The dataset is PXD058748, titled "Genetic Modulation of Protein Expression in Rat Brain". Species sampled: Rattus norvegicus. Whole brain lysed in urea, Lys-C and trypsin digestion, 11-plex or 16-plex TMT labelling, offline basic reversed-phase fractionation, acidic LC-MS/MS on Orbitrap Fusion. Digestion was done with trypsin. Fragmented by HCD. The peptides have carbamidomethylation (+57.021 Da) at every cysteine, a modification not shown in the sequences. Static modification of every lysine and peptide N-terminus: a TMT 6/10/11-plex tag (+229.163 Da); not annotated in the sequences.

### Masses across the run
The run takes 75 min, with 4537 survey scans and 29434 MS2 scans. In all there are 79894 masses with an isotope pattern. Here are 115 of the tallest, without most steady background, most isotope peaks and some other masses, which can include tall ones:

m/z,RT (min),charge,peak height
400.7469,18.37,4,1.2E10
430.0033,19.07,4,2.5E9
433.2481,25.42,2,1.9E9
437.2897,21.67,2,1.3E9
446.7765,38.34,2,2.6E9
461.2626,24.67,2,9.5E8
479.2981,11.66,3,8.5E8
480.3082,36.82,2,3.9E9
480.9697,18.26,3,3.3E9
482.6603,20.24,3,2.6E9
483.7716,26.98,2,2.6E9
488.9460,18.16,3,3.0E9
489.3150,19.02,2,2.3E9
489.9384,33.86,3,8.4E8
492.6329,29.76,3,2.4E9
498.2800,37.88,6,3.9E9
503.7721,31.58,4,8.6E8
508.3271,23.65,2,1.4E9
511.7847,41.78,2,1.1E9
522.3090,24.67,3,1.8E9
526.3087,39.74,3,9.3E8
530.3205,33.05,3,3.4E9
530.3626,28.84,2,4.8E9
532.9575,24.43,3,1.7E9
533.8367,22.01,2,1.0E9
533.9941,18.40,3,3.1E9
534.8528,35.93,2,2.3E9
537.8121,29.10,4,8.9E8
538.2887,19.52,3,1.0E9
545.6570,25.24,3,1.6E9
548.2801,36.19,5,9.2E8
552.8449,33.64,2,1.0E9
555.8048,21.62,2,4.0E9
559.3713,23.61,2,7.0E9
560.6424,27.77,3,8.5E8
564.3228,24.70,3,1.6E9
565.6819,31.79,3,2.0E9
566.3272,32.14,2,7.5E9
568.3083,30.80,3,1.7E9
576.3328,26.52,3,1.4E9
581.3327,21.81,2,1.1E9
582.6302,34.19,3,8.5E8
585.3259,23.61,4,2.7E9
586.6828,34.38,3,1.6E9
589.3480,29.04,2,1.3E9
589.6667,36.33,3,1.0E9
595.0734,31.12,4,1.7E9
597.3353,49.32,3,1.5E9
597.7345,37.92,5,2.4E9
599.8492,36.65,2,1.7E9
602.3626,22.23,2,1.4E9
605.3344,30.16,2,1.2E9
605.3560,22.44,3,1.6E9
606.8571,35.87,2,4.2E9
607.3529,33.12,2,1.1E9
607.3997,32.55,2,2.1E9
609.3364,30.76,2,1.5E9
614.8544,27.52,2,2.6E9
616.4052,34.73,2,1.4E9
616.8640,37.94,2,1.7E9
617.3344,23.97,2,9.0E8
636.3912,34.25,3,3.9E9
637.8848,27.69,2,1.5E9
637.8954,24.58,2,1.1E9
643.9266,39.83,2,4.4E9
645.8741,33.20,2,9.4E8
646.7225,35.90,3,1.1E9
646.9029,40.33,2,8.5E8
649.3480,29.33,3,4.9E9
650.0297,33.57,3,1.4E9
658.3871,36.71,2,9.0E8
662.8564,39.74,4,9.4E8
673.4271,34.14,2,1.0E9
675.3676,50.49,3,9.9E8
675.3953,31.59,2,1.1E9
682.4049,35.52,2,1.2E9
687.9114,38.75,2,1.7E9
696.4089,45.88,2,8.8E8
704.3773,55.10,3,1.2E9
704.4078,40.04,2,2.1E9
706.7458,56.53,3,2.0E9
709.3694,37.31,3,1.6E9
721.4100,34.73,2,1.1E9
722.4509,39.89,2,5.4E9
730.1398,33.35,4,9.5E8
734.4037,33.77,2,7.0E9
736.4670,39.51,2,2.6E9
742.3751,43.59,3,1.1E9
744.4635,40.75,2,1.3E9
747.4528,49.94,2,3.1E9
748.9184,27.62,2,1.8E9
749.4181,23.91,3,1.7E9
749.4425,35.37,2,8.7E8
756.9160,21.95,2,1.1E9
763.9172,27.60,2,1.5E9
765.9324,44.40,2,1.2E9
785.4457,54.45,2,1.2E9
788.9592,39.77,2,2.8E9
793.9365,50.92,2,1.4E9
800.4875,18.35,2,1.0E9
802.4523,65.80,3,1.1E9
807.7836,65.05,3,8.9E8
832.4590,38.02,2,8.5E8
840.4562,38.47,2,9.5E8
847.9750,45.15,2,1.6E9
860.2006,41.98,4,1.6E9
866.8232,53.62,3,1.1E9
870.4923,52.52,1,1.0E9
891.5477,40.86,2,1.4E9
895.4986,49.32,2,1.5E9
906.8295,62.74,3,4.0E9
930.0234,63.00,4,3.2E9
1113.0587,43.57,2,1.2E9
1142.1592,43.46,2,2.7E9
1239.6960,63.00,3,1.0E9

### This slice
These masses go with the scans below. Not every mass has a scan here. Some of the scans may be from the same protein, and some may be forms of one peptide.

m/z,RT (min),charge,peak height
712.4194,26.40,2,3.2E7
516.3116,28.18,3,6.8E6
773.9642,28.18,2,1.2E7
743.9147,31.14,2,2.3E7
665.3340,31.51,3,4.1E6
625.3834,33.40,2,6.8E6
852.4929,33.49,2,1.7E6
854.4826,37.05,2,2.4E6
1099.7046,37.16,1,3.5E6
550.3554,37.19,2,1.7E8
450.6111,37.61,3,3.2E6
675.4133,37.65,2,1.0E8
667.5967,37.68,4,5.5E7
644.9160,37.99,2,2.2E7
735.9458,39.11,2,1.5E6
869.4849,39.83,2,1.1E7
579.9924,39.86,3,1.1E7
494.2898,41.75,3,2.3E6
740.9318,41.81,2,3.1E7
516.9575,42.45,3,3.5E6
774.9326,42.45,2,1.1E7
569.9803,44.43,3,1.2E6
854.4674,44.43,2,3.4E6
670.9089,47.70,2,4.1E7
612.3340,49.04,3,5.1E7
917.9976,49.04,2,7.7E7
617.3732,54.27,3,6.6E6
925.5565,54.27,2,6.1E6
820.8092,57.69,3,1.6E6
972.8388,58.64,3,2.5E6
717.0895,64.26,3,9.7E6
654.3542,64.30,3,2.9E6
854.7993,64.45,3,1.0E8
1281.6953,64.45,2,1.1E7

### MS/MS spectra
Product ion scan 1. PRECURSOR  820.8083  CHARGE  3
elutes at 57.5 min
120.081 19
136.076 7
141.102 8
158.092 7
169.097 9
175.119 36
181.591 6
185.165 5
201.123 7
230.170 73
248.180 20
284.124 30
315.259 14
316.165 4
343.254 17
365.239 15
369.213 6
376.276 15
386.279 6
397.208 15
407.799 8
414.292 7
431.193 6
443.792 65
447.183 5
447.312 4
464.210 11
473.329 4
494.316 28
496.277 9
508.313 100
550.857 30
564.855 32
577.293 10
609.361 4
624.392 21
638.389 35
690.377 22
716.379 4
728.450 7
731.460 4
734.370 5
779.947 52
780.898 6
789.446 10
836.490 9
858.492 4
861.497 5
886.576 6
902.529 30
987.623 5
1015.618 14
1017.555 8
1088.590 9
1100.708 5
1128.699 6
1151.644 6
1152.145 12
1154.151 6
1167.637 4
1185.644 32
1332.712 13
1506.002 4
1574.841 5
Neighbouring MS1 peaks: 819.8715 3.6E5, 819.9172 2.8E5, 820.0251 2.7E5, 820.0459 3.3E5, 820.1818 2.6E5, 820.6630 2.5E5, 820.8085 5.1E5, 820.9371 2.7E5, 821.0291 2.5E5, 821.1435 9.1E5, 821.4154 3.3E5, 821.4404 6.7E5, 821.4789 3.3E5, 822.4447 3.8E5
Ion assignments: y1 (175.119); y4 (464.210); y5 (577.293); y6 (690.377); y7 (789.446); y8 (902.529); y9 (1017.555); y10 (1088.590); y11 (1185.644); y12 (1332.712); y14 (1574.841); b1 (343.254); b2 (414.292); b3 2+ (386.279); b4 (886.576); b4 2+ (443.792); b5 (1015.618); b5 2+ (508.313); b6 (1128.699); b6 2+ (564.855); b7 2+ (638.389); b10 2+ (779.947); b11 2+ (836.490); y1-NH3 (158.092); y4-NH3 (447.183); y11-H2O (1167.637); a1 (315.259); a5 (987.623); a6 (1100.708); internal-PA-CO (141.102); internal-PA (169.097); internal-LS (201.123); internal-PAD (284.124); internal-FPA (316.165); internal-PADL (397.208); internal-FPAD (431.193); internal-PADLV (496.277); internal-PADLVL (609.361); immonium F (120.081); tag ion (230.170)
Putative IDs:
#1 IAKDEIFPADLVLLSSDR, probability 99%
Source protein: Phospholipid-transporting ATPase (Atp11b, A0A8I6ATU1)

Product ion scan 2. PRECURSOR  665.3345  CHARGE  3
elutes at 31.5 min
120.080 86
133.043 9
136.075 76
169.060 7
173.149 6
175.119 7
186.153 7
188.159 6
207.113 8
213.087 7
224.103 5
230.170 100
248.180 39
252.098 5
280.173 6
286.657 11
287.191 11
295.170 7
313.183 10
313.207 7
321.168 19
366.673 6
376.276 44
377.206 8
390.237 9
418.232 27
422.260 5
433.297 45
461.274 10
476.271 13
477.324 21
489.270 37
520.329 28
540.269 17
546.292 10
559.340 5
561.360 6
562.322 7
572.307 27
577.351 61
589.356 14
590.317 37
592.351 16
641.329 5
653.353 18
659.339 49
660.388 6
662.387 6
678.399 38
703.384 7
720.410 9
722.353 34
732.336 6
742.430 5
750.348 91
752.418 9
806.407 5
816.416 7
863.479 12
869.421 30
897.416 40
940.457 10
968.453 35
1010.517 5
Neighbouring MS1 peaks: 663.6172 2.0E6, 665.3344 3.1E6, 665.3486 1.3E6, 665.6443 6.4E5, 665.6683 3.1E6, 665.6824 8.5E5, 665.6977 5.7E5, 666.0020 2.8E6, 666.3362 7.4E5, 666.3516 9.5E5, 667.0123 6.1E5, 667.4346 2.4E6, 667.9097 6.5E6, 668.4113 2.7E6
Ion assignments: y1 (376.276); y2 (433.297); y3 (520.329); y4 (577.351); y5 (678.399); y7 (863.479); b1 (287.191); b2 (418.232); b3 (489.270); b4 (590.317); b5 (750.348); b6 (897.416); b7 (968.453); y4-H2O (559.340); y4-H2O 2+ (280.173); y5-H2O (660.388); b4-H2O (572.307); b5-H2O (732.336); a2 (390.237); a3 (461.274); a4 (562.322); a5 (722.353); a6 (869.421); a7 (940.457); immonium F (120.080); immonium C(cam) (133.043); immonium Y (136.075); tag ion (230.170)
Putative IDs:
#1 GMATCFAYGQTGSGK, probability 99%
Source protein: Kinesin-like protein KIF2A (Kif2a, Q9WV63) (or a close relative)

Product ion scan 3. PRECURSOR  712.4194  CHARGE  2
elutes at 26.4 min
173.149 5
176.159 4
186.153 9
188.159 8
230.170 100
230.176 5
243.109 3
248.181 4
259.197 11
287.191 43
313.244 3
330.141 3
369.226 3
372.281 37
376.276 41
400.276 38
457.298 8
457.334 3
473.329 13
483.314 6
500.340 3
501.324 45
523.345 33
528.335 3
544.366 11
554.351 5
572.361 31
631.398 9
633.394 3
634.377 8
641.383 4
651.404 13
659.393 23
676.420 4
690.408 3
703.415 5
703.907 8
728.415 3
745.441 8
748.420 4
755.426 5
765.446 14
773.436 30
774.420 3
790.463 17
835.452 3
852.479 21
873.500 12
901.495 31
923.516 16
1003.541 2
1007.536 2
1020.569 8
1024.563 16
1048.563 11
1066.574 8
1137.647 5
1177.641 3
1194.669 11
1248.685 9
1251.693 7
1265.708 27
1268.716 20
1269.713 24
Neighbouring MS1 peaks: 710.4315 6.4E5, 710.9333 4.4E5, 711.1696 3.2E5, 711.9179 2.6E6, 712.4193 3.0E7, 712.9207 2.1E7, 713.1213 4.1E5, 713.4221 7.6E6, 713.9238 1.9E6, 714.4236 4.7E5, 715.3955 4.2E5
Ion assignments: y1 (376.276); y2 (523.345); y3 (651.404); y4 (765.446); y5 (852.479); y6 (923.516); y7 (1024.563); y8 (1137.647); b1 (287.191); b2 (400.276); b3 (501.324); b4 (572.361); b5 (659.393); b6 (773.436); b7 (901.495); b8 (1048.563); y3-H2O (633.394); y3-NH3 (634.377); y4-NH3 (748.420); y5-NH3 (835.452); y7-NH3 (1007.536); b3-H2O (483.314); b4-H2O (554.351); b5-H2O (641.383); b6-H2O (755.426); a1 (259.197); a2 (372.281); a3 (473.329); a4 (544.366); a5 (631.398); a6 (745.441); a7 (873.500); a8 (1020.569); precursor-H2O 2+ (703.415); precursor-NH3 2+ (703.907); internal-NQ (243.109); internal-SNQ (330.141); tag ion (230.170)
Putative IDs:
#1 GLTASNQFK, probability 99%
Source protein: FERM, ARHGEF and pleckstrin domain-containing protein 1 (Farp1, F1LYQ8)

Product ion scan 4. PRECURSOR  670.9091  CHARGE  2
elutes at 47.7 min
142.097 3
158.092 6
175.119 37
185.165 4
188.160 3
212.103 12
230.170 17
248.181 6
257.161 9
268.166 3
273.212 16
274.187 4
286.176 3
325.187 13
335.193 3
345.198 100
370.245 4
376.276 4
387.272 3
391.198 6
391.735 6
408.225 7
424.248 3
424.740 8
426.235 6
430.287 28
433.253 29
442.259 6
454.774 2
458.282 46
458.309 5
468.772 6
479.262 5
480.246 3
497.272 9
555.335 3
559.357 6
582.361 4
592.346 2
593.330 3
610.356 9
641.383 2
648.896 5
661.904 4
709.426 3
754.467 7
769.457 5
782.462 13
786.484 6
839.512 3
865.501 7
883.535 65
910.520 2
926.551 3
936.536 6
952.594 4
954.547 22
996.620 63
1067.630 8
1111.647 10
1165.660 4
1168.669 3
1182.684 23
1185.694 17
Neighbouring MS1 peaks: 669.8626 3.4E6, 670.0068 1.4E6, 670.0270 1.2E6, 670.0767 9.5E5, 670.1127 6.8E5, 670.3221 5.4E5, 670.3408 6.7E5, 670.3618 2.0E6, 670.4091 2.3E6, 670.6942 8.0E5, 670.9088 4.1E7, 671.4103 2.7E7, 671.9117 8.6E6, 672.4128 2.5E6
Ion assignments: y1 (175.119); y2 (274.187); y3 (387.272); y4 (458.309); y5 (559.357); y7 (786.484); y8 (883.535); y9 (996.620); b1 (345.198); b2 (458.282); b3 (555.335); b5 (782.462); b7 (954.547); b8 (1067.630); y1-NH3 (158.092); y2-NH3 (257.161); y3-NH3 (370.245); y7-NH3 (769.457); b6-H2O (865.501); b7-H2O (936.536); a2 (430.287); a5 (754.467); a7 (926.551); precursor-H2O 2+ (661.904); internal-PN (212.103); internal-LTA-H2O (268.166); internal-LTA (286.176); internal-IPN (325.187); internal-PNLT (426.235); internal-PNLTA (497.272); internal-PNLTAL (610.356); tag ion (230.170)
Putative IDs:
#1 DIPNLTALVR, probability 99%
Source protein: Leucine-rich repeat-containing protein 4B (Lrrc4b, P0CC10)

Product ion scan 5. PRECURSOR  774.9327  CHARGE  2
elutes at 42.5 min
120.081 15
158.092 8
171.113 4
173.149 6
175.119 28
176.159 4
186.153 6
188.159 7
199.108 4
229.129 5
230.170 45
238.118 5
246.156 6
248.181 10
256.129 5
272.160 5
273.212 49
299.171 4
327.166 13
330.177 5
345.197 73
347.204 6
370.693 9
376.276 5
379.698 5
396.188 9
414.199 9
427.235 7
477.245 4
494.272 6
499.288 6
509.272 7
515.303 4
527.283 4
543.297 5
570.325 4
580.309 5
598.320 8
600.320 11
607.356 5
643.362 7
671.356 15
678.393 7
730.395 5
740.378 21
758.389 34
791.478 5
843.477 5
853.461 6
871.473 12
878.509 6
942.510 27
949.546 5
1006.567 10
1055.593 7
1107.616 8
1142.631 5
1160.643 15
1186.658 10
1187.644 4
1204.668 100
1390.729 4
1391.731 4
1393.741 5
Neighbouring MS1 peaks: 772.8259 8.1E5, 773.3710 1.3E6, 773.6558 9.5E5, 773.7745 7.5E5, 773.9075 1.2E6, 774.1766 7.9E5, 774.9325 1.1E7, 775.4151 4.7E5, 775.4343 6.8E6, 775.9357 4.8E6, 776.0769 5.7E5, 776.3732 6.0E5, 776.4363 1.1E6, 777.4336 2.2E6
Ion assignments: y1 (175.119); y2 (246.156); y3 (347.204); y4 (494.272); y5 (607.356); y6 (678.393); y7 (791.478); y8 (878.509); y9 (949.546); y10 (1006.567); y11 (1107.616); y12 (1204.668); b1 (345.197); b3 (543.297); b4 (600.320); b5 (671.356); b6 (758.389); b7 (871.473); b8 (942.510); b9 (1055.593); y1-NH3 (158.092); y2-NH3 (229.129); y3-NH3 (330.177); y4-NH3 (477.245); y12-H2O (1186.658); y12-NH3 (1187.644); b6-H2O (740.378); b7-H2O (853.461); a3 (515.303); a5 (643.362); a6 (730.395); a7 (843.477); internal-PT-CO (171.113); internal-PT (199.108); internal-PTG-H2O (238.118); internal-PTG (256.129); internal-ASI (272.160); internal-PTGA (327.166); internal-PTGAS (414.199); internal-PTGASI (527.283); immonium F (120.081); tag ion (230.170)
Putative IDs:
#1 DPTGASIALFTAR, probability 99%
Source protein: Tyrosine-protein phosphatase non-receptor type 9 (Ptpn9, Q641Z2)

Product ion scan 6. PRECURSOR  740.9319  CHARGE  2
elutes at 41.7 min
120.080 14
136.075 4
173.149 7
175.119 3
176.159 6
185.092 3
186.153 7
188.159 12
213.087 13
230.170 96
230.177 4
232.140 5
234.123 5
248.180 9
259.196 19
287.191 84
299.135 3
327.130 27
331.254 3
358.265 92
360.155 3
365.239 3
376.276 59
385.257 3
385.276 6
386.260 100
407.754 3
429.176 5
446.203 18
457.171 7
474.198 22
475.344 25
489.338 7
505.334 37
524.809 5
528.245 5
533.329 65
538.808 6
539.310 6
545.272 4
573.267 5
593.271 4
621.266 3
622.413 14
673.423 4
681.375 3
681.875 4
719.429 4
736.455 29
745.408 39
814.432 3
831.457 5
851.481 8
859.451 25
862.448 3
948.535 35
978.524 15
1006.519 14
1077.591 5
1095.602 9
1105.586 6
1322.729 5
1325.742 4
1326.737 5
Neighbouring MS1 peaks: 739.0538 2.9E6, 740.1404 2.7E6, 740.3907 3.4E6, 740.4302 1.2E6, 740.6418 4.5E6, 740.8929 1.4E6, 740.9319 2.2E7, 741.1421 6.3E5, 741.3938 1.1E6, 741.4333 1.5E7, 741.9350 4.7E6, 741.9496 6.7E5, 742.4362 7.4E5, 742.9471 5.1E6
Ion assignments: y1 (376.276); y2 (475.344); y3 (622.413); y4 (736.455); y5 (851.481); y6 (948.535); y7 (1095.602); b1 (287.191); b2 (386.260); b3 (533.329); b5 (745.408); b6 (859.451); b7 (1006.519); b8 (1105.586); y4-NH3 (719.429); y7-H2O (1077.591); a1 (259.196); a2 (358.265); a3 (505.334); a6 (831.457); a7 (978.524); internal-PD-CO (185.092); internal-PD (213.087); internal-PDN (327.130); internal-FPD (360.155); internal-FPDN (474.198); internal-PDNFV (573.267); immonium F (120.080); tag ion (230.170)
Putative IDs:
#1 GVFPDNFVK, probability 99%
Source protein: SH3 domain-containing kinase-binding protein 1 (Sh3kbp1, Q925Q9)

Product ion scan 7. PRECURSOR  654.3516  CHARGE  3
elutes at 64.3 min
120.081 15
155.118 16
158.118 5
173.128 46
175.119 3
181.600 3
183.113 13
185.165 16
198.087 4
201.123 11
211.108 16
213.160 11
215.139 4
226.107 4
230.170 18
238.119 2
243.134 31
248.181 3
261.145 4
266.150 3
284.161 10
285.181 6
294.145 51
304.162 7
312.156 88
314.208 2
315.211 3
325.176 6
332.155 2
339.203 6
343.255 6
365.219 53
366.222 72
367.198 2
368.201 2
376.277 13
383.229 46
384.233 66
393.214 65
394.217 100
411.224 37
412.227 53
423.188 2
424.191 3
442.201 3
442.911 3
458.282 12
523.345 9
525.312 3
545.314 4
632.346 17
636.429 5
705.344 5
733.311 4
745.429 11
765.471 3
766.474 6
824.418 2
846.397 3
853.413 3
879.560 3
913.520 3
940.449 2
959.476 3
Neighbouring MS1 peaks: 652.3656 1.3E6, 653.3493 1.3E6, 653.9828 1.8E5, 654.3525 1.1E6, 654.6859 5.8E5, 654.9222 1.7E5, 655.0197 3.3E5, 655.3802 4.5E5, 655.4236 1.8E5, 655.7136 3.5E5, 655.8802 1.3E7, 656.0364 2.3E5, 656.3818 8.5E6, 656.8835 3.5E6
Ion assignments: y1 (175.119); y2 (304.162); y6 (733.311); y7 (846.397); y8 (959.476); b4 (632.346); b5 (745.429); b7-H2O (913.520); tag ion (230.170)
Putative IDs:
#1 TVSDIVSALLNAEDER, probability 90%
Source protein: RING-type E3 ubiquitin transferase (Birc2, A0A9K3Y7W9)

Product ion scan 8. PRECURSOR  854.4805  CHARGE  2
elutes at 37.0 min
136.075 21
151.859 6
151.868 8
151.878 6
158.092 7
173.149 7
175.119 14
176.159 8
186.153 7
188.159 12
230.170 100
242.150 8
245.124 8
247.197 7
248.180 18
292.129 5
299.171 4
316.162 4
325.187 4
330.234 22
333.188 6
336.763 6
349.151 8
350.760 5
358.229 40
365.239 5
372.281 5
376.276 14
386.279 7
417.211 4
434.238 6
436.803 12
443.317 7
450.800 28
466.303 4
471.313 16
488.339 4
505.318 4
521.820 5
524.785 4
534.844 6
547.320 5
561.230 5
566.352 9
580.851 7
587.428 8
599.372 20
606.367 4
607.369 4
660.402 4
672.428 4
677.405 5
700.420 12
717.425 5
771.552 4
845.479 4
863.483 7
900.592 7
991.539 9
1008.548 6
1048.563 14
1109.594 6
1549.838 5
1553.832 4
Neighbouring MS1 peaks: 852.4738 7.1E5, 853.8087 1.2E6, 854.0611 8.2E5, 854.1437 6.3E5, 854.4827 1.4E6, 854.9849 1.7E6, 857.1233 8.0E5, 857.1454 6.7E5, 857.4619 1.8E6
Ion assignments: y1 (175.119); y3 (333.188); y4 (434.238); y5 (547.320); y6 (660.402); y7 (717.425); y8 (845.479); y9 (1008.548); y10 (1109.594); b1 (358.229); b2 (471.313); b3 (599.372); b4 (700.420); b5 (863.483); b6 (991.539); b7 (1048.563); y1-NH3 (158.092); y2-NH3 (245.124); y3-NH3 (316.162); y4-NH3 (417.211); a1 (330.234); a2 (443.317); a4 (672.428); internal-QGI (299.171); internal-YQG (349.151); immonium Y (136.075); tag ion (230.170)
Putative IDs:
#1 QLQTYQGILTASR, probability 99%
Source protein: Protein phosphatase Slingshot homolog 3 (Ssh3, Q5XIS1)

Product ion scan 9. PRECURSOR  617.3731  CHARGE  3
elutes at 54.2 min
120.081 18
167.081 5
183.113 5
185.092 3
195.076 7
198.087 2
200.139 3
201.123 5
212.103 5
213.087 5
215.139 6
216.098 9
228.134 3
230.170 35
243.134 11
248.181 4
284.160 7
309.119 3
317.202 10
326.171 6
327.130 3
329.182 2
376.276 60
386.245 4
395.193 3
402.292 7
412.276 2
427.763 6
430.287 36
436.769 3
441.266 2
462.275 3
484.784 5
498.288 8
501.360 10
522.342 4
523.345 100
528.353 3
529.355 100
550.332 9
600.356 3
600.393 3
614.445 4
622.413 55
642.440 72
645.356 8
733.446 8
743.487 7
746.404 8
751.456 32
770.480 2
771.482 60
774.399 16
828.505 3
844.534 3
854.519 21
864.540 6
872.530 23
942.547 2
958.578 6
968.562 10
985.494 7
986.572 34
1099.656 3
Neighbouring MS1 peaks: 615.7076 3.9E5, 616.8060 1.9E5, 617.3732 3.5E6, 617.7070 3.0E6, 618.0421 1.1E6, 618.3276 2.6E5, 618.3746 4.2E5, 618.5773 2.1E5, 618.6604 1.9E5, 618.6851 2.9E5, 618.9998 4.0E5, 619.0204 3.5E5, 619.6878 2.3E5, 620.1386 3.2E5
Ion assignments: y1 (376.276); y2 (523.345); y3 (622.413); y4 (751.456); y5 (864.540); b1 (317.202); b2 (430.287); b3 (529.355); b4 (642.440); b5 (771.482); b6 (872.530); b7 (986.572); b8 (1099.656); y4-H2O (733.446); b2-H2O (412.276); b6-H2O (854.519); b7-H2O (968.562); a2 (402.292); a3 (501.360); a4 (614.445); a5 (743.487); a6 (844.534); a7 (958.578); internal-TN-H2O (198.087); internal-NL-CO (200.139); internal-LE-CO (215.139); internal-TN (216.098); internal-NL (228.134); internal-LE (243.134); internal-TNL (329.182); immonium F (120.081); tag ion (230.170)
Putative IDs:
#1 SLVLETNLEVFK, probability 99%
Source protein: Dehydrogenase/reductase 7 (Dhrs7, D4A0T8)

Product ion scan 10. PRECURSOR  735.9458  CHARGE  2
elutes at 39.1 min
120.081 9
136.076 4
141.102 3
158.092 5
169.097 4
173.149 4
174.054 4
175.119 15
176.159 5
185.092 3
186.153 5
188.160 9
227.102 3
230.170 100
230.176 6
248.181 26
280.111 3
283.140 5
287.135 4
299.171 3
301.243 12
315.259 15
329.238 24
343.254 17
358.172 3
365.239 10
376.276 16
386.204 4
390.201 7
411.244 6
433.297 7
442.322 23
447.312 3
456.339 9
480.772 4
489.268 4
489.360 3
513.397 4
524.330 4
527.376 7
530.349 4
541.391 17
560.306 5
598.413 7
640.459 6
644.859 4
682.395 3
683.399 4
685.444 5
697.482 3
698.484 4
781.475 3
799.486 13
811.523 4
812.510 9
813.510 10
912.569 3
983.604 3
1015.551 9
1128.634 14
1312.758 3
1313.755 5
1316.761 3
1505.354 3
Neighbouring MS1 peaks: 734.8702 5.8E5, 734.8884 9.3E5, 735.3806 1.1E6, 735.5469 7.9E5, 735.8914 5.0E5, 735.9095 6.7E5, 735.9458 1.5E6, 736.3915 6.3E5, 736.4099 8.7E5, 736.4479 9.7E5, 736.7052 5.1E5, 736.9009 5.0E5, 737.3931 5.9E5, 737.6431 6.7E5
Ion assignments: y1 (175.119); y10 (1015.551); y11 (1128.634); b1 (343.254); b2 (456.339); b3 (527.376); b4 (598.413); b5 (685.444); b6 (799.486); b7 (912.569); b8 (983.604); y1-NH3 (158.092); y2-NH3 (287.135); y3-NH3 (358.172); b6-H2O (781.475); a1 (315.259); internal-NIA (299.171); internal-ASNI (386.204); tag ion (230.170)
Putative IDs:
#1 IIAASNIALAER, probability 99%
Source protein: Inositol monophosphatase 1 (Impa1, P97697)

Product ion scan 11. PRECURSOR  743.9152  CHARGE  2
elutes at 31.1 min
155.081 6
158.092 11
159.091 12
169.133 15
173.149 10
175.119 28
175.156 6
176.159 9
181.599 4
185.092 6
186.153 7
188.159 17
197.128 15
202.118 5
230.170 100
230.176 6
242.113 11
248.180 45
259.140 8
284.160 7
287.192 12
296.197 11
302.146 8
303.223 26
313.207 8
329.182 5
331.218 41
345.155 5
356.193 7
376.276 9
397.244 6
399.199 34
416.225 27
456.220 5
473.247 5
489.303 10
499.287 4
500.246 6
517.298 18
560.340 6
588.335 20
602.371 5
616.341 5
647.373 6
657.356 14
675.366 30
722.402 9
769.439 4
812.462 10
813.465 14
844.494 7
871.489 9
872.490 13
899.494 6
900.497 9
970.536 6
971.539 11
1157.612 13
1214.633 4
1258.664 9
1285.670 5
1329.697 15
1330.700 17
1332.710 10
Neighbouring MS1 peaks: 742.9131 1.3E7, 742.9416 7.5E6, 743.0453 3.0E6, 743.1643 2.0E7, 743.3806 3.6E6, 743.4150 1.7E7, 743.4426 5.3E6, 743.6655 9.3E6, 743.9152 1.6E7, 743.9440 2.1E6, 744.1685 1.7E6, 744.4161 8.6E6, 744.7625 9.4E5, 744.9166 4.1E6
Ion assignments: y1 (175.119); y4 (416.225); y6 (616.341); y8 (812.462); y9 (899.494); y10 (970.536); b1 (331.218); b2 (517.298); b3 (588.335); b4 (675.366); b6 (871.489); y1-NH3 (158.092); y3-NH3 (302.146); y4-NH3 (399.199); y5-NH3 (500.246); b2-H2O (499.287); b4-H2O (657.356); a1 (303.223); a2 (489.303); a3 (560.340); a4 (647.373); internal-PGS (242.113); internal-SPV (284.160); internal-PVV (296.197); internal-WAS (345.155); internal-PVVT (397.244); immonium W (159.091); tag ion (230.170)
Putative IDs:
#1 TWASPVVTPGSR, probability 99%
Source protein: Immunoglobulin superfamily member 1 (Igsf1, Q925N6)

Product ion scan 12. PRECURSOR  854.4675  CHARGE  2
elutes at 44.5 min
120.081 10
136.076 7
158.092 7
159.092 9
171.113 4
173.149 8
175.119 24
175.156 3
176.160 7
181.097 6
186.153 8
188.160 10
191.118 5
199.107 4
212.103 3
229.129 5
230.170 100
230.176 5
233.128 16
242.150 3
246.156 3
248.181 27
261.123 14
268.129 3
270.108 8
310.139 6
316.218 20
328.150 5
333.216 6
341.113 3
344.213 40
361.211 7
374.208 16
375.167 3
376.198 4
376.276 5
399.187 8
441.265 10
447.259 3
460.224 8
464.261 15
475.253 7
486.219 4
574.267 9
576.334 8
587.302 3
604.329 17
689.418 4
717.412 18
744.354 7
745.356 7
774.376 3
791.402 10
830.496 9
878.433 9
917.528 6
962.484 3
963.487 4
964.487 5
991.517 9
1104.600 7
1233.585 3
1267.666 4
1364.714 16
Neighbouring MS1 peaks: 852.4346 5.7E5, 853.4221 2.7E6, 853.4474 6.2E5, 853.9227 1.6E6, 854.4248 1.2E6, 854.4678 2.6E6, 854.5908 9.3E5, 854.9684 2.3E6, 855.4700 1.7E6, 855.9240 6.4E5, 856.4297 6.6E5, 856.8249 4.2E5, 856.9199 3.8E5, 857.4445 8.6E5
Ion assignments: y1 (175.119); y2 (246.156); y4 (464.261); y7 (791.402); y8 (878.433); y9 (991.517); y10 (1104.600); y11 (1267.666); y12 (1364.714); b1 (344.213); b2 (441.265); b3 (604.329); b4 (717.412); b5 (830.496); b6 (917.528); y1-NH3 (158.092); y2-NH3 (229.129); y3-NH3 (376.198); y7-NH3 (774.376); b3-NH3 (587.302); a1 (316.218); a3 (576.334); a4 (689.418); internal-PT-CO (171.113); internal-PT-H2O (181.097); internal-PT (199.107); internal-PY-CO (233.128); internal-PY (261.123); internal-PTE-H2O (310.139); internal-PTE (328.150); internal-PYL (374.208); internal-PTEA (399.187); immonium F (120.081); immonium Y (136.076); tag ion (230.170)
Putative IDs:
#1 NPYLLSPTEAFAR, probability 99%
Source protein: Disks large-associated protein 4 (Dlgap4, P97839)

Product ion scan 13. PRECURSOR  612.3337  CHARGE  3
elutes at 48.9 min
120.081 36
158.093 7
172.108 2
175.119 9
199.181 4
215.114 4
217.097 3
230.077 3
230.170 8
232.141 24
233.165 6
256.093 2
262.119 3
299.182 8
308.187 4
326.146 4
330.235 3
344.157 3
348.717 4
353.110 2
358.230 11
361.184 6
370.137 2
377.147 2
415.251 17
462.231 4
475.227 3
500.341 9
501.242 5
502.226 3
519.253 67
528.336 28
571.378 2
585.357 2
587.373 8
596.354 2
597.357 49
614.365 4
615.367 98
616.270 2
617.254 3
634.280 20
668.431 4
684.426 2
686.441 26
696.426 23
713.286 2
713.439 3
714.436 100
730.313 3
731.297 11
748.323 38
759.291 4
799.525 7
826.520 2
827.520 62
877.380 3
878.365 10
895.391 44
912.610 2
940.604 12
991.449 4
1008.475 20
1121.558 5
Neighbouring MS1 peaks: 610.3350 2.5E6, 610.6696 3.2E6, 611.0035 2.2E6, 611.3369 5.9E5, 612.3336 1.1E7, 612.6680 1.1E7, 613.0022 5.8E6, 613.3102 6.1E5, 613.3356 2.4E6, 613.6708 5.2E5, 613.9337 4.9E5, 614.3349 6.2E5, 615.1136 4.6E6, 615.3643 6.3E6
Ion assignments: y1 (175.119); y2 (232.141); y3 (361.184); y4 (462.231); y5 (519.253); y6 (634.280); y7 (748.323); y8 (895.391); y9 (1008.475); y10 (1121.558); b1 (358.230); b2 (415.251); b3 (528.336); b4 (615.367); b5 (714.436); b6 (827.520); b7 (940.604); y1-NH3 (158.093); y2-NH3 (215.114); y3-NH3 (344.157); y5-H2O (501.242); y5-NH3 (502.226); y6-H2O (616.270); y6-NH3 (617.254); y7-H2O (730.313); y7-NH3 (731.297); y8-H2O (877.380); y8-NH3 (878.365); y9-NH3 (991.449); b4-H2O (597.357); b5-H2O (696.426); a1 (330.235); a3 (500.341); a4 (587.373); a5 (686.441); a6 (799.525); a7 (912.610); internal-ND (230.077); internal-FN (262.119); internal-FND (377.147); immonium F (120.081); tag ion (230.170)
Putative IDs:
#1 QGLSVLLFNDGTEGR, probability 99%
Source protein: Phosphoacetylglucosamine mutase (Pgm3, A6I1U8)

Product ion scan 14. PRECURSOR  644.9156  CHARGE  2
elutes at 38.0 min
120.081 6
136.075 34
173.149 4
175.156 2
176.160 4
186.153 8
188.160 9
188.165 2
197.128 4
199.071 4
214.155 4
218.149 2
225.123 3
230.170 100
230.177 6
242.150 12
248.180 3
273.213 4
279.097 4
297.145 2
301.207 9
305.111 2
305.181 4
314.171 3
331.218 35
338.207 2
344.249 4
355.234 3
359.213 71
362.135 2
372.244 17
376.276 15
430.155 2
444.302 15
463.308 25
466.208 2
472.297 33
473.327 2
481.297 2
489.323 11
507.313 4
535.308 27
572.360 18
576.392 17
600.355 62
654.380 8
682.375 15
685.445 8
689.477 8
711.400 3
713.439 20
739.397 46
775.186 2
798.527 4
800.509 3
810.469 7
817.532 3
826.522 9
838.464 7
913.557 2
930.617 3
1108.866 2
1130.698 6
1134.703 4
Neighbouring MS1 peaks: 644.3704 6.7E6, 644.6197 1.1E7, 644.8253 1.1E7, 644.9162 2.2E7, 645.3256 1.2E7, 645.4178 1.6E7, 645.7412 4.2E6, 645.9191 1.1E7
Ion assignments: y1 (376.276); y2 (463.308); y3 (576.392); y4 (689.477); y5 (817.532); y6 (930.617); b1 (359.213); b2 (472.297); b3 (600.355); b4 (713.439); b5 (826.522); b6 (913.557); y5-NH3 (800.509); a1 (331.218); a2 (444.302); a3 (572.360); a4 (685.445); a5 (798.527); internal-LQ-CO (214.155); internal-LQ (242.150); internal-LQL (355.234); tag ion (230.170)
Putative IDs:
#1 ELQLLSK, probability 99%
Source protein: Adhesion G-protein coupled receptor G1 (Adgrg1, Q8K3V3)

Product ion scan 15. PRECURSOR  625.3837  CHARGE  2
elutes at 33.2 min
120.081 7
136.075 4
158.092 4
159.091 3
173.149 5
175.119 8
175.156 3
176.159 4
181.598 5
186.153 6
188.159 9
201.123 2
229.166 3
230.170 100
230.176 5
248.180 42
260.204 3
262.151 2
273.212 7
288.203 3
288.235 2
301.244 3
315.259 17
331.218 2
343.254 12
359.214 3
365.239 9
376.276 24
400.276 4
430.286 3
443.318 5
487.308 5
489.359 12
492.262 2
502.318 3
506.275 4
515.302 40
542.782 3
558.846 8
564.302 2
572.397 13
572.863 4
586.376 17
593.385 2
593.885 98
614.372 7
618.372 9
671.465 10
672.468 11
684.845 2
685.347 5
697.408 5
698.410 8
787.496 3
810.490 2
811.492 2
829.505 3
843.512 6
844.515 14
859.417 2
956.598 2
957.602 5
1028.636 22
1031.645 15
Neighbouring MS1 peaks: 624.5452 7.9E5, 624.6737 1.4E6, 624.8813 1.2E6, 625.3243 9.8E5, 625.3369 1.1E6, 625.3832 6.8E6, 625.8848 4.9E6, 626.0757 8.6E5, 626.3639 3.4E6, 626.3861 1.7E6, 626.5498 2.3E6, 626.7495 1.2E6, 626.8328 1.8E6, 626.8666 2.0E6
Ion assignments: y1 (376.276); y2 (489.359); b1 (343.254); b2 (400.276); b3 (515.302); b4 (614.372); y3-CH4SO (572.397); y4-CH4SO (671.465); y6-CH4SO (843.512); b5-CH4SO (697.408); b6-CH4SO (810.490); a1 (315.259); a3 (487.308); a4 (586.376); precursor-CH4SO 2+ (593.385); tag ion (230.170)
Putative IDs:
#1 IGDVM[Oxidation]LK, probability 98%
Source protein: FERM, ARHGEF and pleckstrin domain-containing protein 1 (Farp1, F1LYQ8)

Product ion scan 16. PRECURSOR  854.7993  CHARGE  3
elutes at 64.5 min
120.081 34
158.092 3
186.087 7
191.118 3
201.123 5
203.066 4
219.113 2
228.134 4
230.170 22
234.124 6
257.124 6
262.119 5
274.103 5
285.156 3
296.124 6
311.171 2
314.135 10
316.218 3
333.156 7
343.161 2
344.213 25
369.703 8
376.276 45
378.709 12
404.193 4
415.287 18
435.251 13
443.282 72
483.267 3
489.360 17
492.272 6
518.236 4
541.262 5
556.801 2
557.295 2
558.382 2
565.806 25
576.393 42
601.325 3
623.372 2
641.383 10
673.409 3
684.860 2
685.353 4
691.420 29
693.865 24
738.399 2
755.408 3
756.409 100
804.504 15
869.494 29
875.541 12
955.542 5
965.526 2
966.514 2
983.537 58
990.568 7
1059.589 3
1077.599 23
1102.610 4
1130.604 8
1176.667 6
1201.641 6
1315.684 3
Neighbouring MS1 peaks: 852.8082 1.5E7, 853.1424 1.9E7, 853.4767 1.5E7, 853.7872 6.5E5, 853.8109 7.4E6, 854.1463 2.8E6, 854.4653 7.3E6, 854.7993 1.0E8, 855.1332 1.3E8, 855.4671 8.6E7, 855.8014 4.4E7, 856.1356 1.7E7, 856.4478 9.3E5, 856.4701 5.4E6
Ion assignments: y1 (376.276); y2 (489.360); y3 (576.393); y4 (691.420); y5 (804.504); y6 (875.541); y7 (990.568); y8 (1077.599); y9 (1176.667); b1 (344.213); b2 (443.282); b4 (641.383); b5 (756.409); b6 (869.494); b7 (983.537); b8 (1130.604); b9 (1201.641); b10 (1315.684); y3-H2O (558.382); y4-H2O (673.409); y8-H2O (1059.589); b4-H2O (623.372); b5-H2O (738.399); b7-H2O (965.526); b7-NH3 (966.514); a1 (316.218); a2 (415.287); a7 (955.542); a8 (1102.610); internal-AN-CO (158.092); internal-AN (186.087); internal-FA-CO (191.118); internal-SL (201.123); internal-SD (203.066); internal-FA (219.113); internal-IN (228.134); internal-NF-CO (234.124); internal-ANA (257.124); internal-NF (262.119); internal-SDA (274.103); internal-NAV (285.156); internal-PTD-H2O (296.124); internal-PTD (314.135); internal-NFA (333.156); internal-DIN (343.161); internal-FANA (404.193); internal-PTDIN (541.262); immonium F (120.081); tag ion (230.170)
Putative IDs:
#1 NVPTDINFANAVSDALDSLK, probability 99%
Source protein: Glycerophosphocholine cholinephosphodiesterase ENPP6 (Enpp6, B0BND0)

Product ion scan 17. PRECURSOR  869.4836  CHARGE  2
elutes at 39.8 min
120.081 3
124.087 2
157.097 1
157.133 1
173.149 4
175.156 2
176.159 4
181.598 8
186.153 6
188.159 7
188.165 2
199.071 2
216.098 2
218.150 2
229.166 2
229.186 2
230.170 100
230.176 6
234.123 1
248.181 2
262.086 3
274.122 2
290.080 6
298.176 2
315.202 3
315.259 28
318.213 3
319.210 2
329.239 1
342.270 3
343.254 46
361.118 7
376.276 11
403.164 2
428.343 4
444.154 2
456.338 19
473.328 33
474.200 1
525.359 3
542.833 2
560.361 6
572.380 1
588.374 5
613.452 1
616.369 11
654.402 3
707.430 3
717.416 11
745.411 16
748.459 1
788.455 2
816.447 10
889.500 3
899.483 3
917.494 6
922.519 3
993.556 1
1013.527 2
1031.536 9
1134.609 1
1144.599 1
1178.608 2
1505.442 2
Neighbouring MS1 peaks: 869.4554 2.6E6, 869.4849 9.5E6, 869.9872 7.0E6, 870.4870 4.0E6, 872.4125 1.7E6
Ion assignments: y1 (376.276); y2 (473.328); y3 (560.361); y4 (707.430); y6 (922.519); y7 (993.556); b1 (343.254); b2 (456.338); b3 (616.369); b4 (745.411); b5 (816.447); b6 (917.494); b7 (1031.536); b8 (1178.608); b6-H2O (899.483); b7-H2O (1013.527); a1 (315.259); a2 (428.343); a3 (588.374); a4 (717.416); a5 (788.455); a6 (889.500); internal-TN (216.098); internal-CE-CO (262.086); internal-IC (274.122); internal-CE (290.080); internal-CEA (361.118); internal-ICE (403.164); internal-ICEA (474.200); immonium F (120.081); tag ion (230.170)
Putative IDs:
#1 LICEATNFSPK, probability 99%
Source protein: Immunoglobulin heavy constant epsilon (Ighm, A0A8I6APC0)

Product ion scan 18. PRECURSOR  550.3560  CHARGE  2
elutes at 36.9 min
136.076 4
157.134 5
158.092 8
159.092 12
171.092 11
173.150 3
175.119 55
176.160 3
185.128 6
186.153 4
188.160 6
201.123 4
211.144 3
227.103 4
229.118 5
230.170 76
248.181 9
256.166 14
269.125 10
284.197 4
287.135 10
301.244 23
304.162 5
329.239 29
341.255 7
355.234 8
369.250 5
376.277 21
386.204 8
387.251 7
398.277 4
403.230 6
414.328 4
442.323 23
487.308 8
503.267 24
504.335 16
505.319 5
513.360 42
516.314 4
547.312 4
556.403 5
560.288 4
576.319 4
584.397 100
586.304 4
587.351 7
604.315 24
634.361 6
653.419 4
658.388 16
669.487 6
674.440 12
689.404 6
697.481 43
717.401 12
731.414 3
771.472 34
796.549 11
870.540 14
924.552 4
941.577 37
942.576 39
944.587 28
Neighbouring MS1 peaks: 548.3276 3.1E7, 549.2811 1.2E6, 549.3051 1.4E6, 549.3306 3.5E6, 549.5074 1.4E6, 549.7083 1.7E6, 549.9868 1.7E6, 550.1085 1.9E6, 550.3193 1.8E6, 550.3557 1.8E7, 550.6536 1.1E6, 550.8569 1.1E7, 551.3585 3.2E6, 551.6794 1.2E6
Ion assignments: y1 (175.119); y2 (304.162); y3 (403.230); y4 (516.314); y5 (587.351); y6 (658.388); y7 (771.472); b1 (329.239); b2 (442.323); b3 (513.360); b4 (584.397); b5 (697.481); b6 (796.549); y1-NH3 (158.092); y2-NH3 (287.135); y3-NH3 (386.204); a1 (301.244); a2 (414.328); a4 (556.403); a5 (669.487); internal-LA-CO (157.134); internal-LA (185.128); internal-VE-CO (201.123); internal-VE (229.118); internal-LAA (256.166); internal-AIV (284.197); internal-AAIV (355.234); internal-LAAI (369.250); tag ion (230.170)
Putative IDs:
#1 VLAAIVER, probability 99%
Source protein: Phosphoacetylglucosamine mutase (Pgm3, A6I1U8)

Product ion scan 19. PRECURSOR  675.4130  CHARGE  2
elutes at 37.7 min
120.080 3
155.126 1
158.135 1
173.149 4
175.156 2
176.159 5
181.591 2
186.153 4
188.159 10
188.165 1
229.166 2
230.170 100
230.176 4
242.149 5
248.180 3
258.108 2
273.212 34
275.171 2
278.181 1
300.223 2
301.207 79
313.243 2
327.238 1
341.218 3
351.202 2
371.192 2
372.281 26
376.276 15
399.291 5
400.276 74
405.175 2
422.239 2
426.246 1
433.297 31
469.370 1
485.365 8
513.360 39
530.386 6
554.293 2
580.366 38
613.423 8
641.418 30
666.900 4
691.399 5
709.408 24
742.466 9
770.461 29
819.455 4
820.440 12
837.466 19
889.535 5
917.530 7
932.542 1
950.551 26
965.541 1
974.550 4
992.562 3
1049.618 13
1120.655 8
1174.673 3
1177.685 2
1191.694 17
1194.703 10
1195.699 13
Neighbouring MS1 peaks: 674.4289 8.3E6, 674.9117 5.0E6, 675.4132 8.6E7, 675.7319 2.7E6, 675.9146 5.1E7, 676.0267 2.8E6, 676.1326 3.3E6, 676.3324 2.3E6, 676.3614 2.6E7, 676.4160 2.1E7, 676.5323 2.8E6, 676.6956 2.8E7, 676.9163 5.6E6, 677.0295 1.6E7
Ion assignments: y1 (376.276); y2 (433.297); y3 (580.366); y4 (709.408); y5 (837.466); y6 (950.551); y7 (1049.618); b1 (301.207); b2 (400.276); b3 (513.360); b4 (641.418); b5 (770.461); b6 (917.530); b7 (974.550); y4-H2O (691.399); y5-H2O (819.455); y5-NH3 (820.440); y6-H2O (932.542); a1 (273.212); a2 (372.281); a3 (485.365); a4 (613.423); a5 (742.466); a6 (889.535); precursor-NH3 2+ (666.900); internal-LQ (242.149); internal-QE (258.108); internal-VLQ (341.218); internal-LQE (371.192); internal-QEF (405.175); immonium F (120.080); tag ion (230.170)
Putative IDs:
#1 AVLQEFGK, probability 99%
Source protein: Dehydrogenase/reductase 7 (Dhrs7, D4A0T8)

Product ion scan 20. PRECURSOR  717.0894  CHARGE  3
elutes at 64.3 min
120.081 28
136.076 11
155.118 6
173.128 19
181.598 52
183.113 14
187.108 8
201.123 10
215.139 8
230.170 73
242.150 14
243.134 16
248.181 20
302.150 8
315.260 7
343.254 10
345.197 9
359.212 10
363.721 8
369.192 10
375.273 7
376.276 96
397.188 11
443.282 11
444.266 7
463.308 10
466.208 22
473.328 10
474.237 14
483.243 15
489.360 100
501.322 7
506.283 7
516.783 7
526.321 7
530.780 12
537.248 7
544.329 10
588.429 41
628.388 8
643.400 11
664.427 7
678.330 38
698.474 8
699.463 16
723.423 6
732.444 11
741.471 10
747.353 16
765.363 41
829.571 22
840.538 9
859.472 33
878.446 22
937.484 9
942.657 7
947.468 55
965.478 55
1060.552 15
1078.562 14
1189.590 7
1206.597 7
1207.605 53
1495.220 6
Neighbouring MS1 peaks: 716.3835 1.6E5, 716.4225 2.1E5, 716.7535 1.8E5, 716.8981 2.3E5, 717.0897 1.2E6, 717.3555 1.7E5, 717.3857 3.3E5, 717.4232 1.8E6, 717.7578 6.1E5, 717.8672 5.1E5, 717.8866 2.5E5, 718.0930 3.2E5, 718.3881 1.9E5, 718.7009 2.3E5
Ion assignments: y1 (376.276); y2 (489.360); y3 (588.429); y5 (829.571); y6 (942.657); b1 (359.212); b2 (506.283); b4 (678.330); b5 (765.363); b6 (878.446); b7 (965.478); b8 (1078.562); b9 (1207.605); y4-H2O (698.474); y4-NH3 (699.463); b5-H2O (747.353); b7-H2O (947.468); b8-H2O (1060.552); b9-H2O (1189.590); a7 (937.484); internal-SL-CO (173.128); internal-SL-H2O (183.113); internal-SL (201.123); internal-LE-CO (215.139); internal-LQ (242.150); internal-LE (243.134); immonium F (120.081); tag ion (230.170)
Putative IDs:
#1 EFGDSLSLEILQVIK, probability 99%
Source protein: Signal recognition particle subunit SRP68 (Srp68, A0A8I6G2B2)

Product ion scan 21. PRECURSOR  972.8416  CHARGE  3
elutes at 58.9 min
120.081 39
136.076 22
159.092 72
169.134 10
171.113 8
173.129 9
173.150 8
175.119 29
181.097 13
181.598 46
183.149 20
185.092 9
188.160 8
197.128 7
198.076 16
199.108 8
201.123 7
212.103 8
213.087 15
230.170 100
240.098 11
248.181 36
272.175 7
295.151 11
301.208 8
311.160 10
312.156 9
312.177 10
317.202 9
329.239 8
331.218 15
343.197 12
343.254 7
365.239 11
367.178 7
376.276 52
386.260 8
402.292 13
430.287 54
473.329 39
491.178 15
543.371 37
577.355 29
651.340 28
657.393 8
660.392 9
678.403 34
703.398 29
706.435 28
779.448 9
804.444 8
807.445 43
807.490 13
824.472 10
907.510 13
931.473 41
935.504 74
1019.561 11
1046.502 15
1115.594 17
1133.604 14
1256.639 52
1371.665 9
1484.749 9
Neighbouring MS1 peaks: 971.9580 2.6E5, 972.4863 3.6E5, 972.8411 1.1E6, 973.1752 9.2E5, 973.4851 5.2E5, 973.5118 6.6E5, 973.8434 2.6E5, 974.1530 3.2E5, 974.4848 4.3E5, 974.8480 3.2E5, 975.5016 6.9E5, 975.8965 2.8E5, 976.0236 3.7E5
Ion assignments: y1 (175.119); y2 (312.177); y8 (931.473); y9 (1046.502); y11 (1256.639); y12 (1371.665); y13 (1484.749); b1 (331.218); b2 (430.287); b3 (577.355); b4 (678.403); b5 (807.445); b6 (935.504); b8 (1133.604); y2-NH3 (295.151); b4-H2O (660.392); b8-H2O (1115.594); a2 (402.292); a5 (779.448); a6 (907.510); internal-PT-CO (171.113); internal-PT-H2O (181.097); internal-DP-CO (185.092); internal-PT (199.108); internal-DP (213.087); immonium F (120.081); immonium W (159.092); tag ion (230.170)
Putative IDs:
#1 TVFTEQPTWIIDPIDGTTNFVHR, probability 99%
Source protein: Inositol monophosphatase 1 (Impa1, P97697)

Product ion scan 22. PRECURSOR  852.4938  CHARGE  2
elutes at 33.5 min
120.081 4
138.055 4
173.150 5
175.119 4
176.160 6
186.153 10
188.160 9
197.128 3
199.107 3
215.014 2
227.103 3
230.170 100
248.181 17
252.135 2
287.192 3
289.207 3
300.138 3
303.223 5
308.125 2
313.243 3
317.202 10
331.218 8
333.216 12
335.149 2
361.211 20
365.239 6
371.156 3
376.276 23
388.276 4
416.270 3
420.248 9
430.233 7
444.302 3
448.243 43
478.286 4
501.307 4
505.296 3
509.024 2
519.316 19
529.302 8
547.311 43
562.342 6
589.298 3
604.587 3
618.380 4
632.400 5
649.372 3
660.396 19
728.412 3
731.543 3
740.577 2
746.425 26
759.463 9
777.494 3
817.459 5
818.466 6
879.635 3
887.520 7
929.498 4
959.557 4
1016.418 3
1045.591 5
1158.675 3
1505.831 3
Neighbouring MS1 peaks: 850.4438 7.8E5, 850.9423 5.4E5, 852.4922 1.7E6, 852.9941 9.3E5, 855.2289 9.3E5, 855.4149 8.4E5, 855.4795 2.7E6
Ion assignments: y1 (376.276); y3 (562.342); y4 (649.372); y5 (746.425); y6 (817.459); b1 (361.211); b2 (448.243); b3 (547.311); b4 (660.396); b5 (759.463); b6 (887.520); y5-H2O (728.412); b2-H2O (430.233); b3-H2O (529.302); a1 (333.216); a2 (420.248); a3 (519.316); a4 (632.400); internal-PSGE (371.156); tag ion (230.170)
Putative IDs:
#1 MSVIVQAPSGEK, probability 99%
Source protein: Phospholipid-transporting ATPase (Atp11b, A0A8I6ATU1)

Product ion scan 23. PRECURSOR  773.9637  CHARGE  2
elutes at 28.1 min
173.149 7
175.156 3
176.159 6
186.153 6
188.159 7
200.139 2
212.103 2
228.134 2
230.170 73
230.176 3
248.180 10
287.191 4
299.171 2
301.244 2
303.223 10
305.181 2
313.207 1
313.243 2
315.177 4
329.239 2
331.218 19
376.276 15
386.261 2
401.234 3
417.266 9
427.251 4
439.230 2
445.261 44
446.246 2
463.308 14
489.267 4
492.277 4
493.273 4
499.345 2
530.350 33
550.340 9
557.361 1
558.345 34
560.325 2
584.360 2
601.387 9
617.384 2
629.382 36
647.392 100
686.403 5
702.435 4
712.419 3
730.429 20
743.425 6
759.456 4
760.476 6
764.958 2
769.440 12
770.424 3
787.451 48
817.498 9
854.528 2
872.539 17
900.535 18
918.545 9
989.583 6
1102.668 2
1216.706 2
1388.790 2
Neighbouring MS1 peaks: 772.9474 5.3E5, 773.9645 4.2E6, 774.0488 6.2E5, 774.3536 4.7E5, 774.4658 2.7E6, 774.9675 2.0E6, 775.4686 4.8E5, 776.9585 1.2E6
Ion assignments: y1 (376.276); y2 (463.308); y3 (550.340); y4 (647.392); y5 (760.476); y6 (817.498); y7 (918.545); y8 (989.583); y9 (1102.668); y10 (1216.706); b1 (331.218); b2 (445.261); b3 (558.345); b4 (629.382); b5 (730.429); b6 (787.451); b7 (900.535); b2-H2O (427.251); b5-H2O (712.419); b6-H2O (769.440); b6-NH3 (770.424); a1 (303.223); a2 (417.266); a3 (530.350); a4 (601.387); a5 (702.435); a6 (759.456); a7 (872.539); precursor-H2O 2+ (764.958); internal-NL-CO (200.139); internal-NL (228.134); internal-NLA (299.171); tag ion (230.170)
Putative IDs:
#1 TNLATGIPSSK, probability 99%
Source protein: Transmembrane protein 230 (Tmem230, Q5BJP5)

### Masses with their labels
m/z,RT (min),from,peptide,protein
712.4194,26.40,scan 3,GLTASNQFK,Farp1
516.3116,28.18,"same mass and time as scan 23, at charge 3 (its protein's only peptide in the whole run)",TNLATGIPSSK,Tmem230 (rests on one peptide)
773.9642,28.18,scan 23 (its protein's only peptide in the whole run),TNLATGIPSSK,Tmem230 (rests on one peptide)
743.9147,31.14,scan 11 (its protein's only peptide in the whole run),TWASPVVTPGSR,Igsf1 (rests on one peptide)
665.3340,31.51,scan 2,GMATCFAYGQTGSGK,Kif2a (or a close relative)
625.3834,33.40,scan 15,IGDVM[Oxidation]LK,Farp1
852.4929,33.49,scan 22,MSVIVQAPSGEK,Atp11b
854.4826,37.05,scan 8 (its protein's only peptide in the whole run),QLQTYQGILTASR,Ssh3 (rests on one peptide)
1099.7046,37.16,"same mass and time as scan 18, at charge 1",VLAAIVER,Pgm3
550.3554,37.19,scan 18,VLAAIVER,Pgm3
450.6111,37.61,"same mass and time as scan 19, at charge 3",AVLQEFGK,Dhrs7
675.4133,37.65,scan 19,AVLQEFGK,Dhrs7
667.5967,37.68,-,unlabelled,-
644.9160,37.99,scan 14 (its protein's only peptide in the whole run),ELQLLSK,Adgrg1 (rests on one peptide)
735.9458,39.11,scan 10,IIAASNIALAER,Impa1
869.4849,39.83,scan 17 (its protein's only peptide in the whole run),LICEATNFSPK,Ighm (rests on one peptide)
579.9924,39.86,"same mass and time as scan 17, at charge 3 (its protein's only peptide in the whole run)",LICEATNFSPK,Ighm (rests on one peptide)
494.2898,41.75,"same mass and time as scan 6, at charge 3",GVFPDNFVK,Sh3kbp1
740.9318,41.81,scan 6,GVFPDNFVK,Sh3kbp1
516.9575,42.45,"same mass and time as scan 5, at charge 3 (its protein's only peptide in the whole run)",DPTGASIALFTAR,Ptpn9 (rests on one peptide)
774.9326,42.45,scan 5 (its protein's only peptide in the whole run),DPTGASIALFTAR,Ptpn9 (rests on one peptide)
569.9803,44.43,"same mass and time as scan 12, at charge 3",NPYLLSPTEAFAR,Dlgap4
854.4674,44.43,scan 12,NPYLLSPTEAFAR,Dlgap4
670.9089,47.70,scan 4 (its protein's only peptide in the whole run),DIPNLTALVR,Lrrc4b (rests on one peptide)
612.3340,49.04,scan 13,QGLSVLLFNDGTEGR,Pgm3
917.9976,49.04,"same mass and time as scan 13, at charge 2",QGLSVLLFNDGTEGR,Pgm3
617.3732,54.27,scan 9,SLVLETNLEVFK,Dhrs7
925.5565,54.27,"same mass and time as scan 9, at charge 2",SLVLETNLEVFK,Dhrs7
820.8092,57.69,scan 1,IAKDEIFPADLVLLSSDR,Atp11b
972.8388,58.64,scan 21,TVFTEQPTWIIDPIDGTTNFVHR,Impa1
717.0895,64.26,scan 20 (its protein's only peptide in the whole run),EFGDSLSLEILQVIK,Srp68 (rests on one peptide)
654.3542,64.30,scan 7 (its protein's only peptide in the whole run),TVSDIVSALLNAEDER,Birc2 (rests on one peptide)
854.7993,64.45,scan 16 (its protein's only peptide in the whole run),NVPTDINFANAVSDALDSLK,Enpp6 (rests on one peptide)
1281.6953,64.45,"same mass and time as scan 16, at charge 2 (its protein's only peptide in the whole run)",NVPTDINFANAVSDALDSLK,Enpp6 (rests on one peptide)

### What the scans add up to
- Scans 1 and 22: 2 peptides of Phospholipid-transporting ATPase (Atp11b, A0A8I6ATU1). These scans cover residues 164-181 and 594-605 of its 1191 residues.
- Scans 3 and 15: 2 peptides of FERM, ARHGEF and pleckstrin domain-containing protein 1 (Farp1, F1LYQ8). These scans cover residues 627-633 and 796-804 of its 1049 residues.
- Scans 9 and 19: 2 peptides of Dehydrogenase/reductase 7 (Dhrs7, D4A0T8). These scans cover residues 124-131 and 145-156 of its 338 residues.
- Scans 10 and 21: 2 peptides of Inositol monophosphatase 1 (Impa1, P97697). These scans cover residues 79-101 and 250-261 of its 277 residues.
- Scans 13 and 18: 2 peptides of Phosphoacetylglucosamine mutase (Pgm3, A6I1U8). These scans cover residues 105-112 and 230-244 of its 552 residues.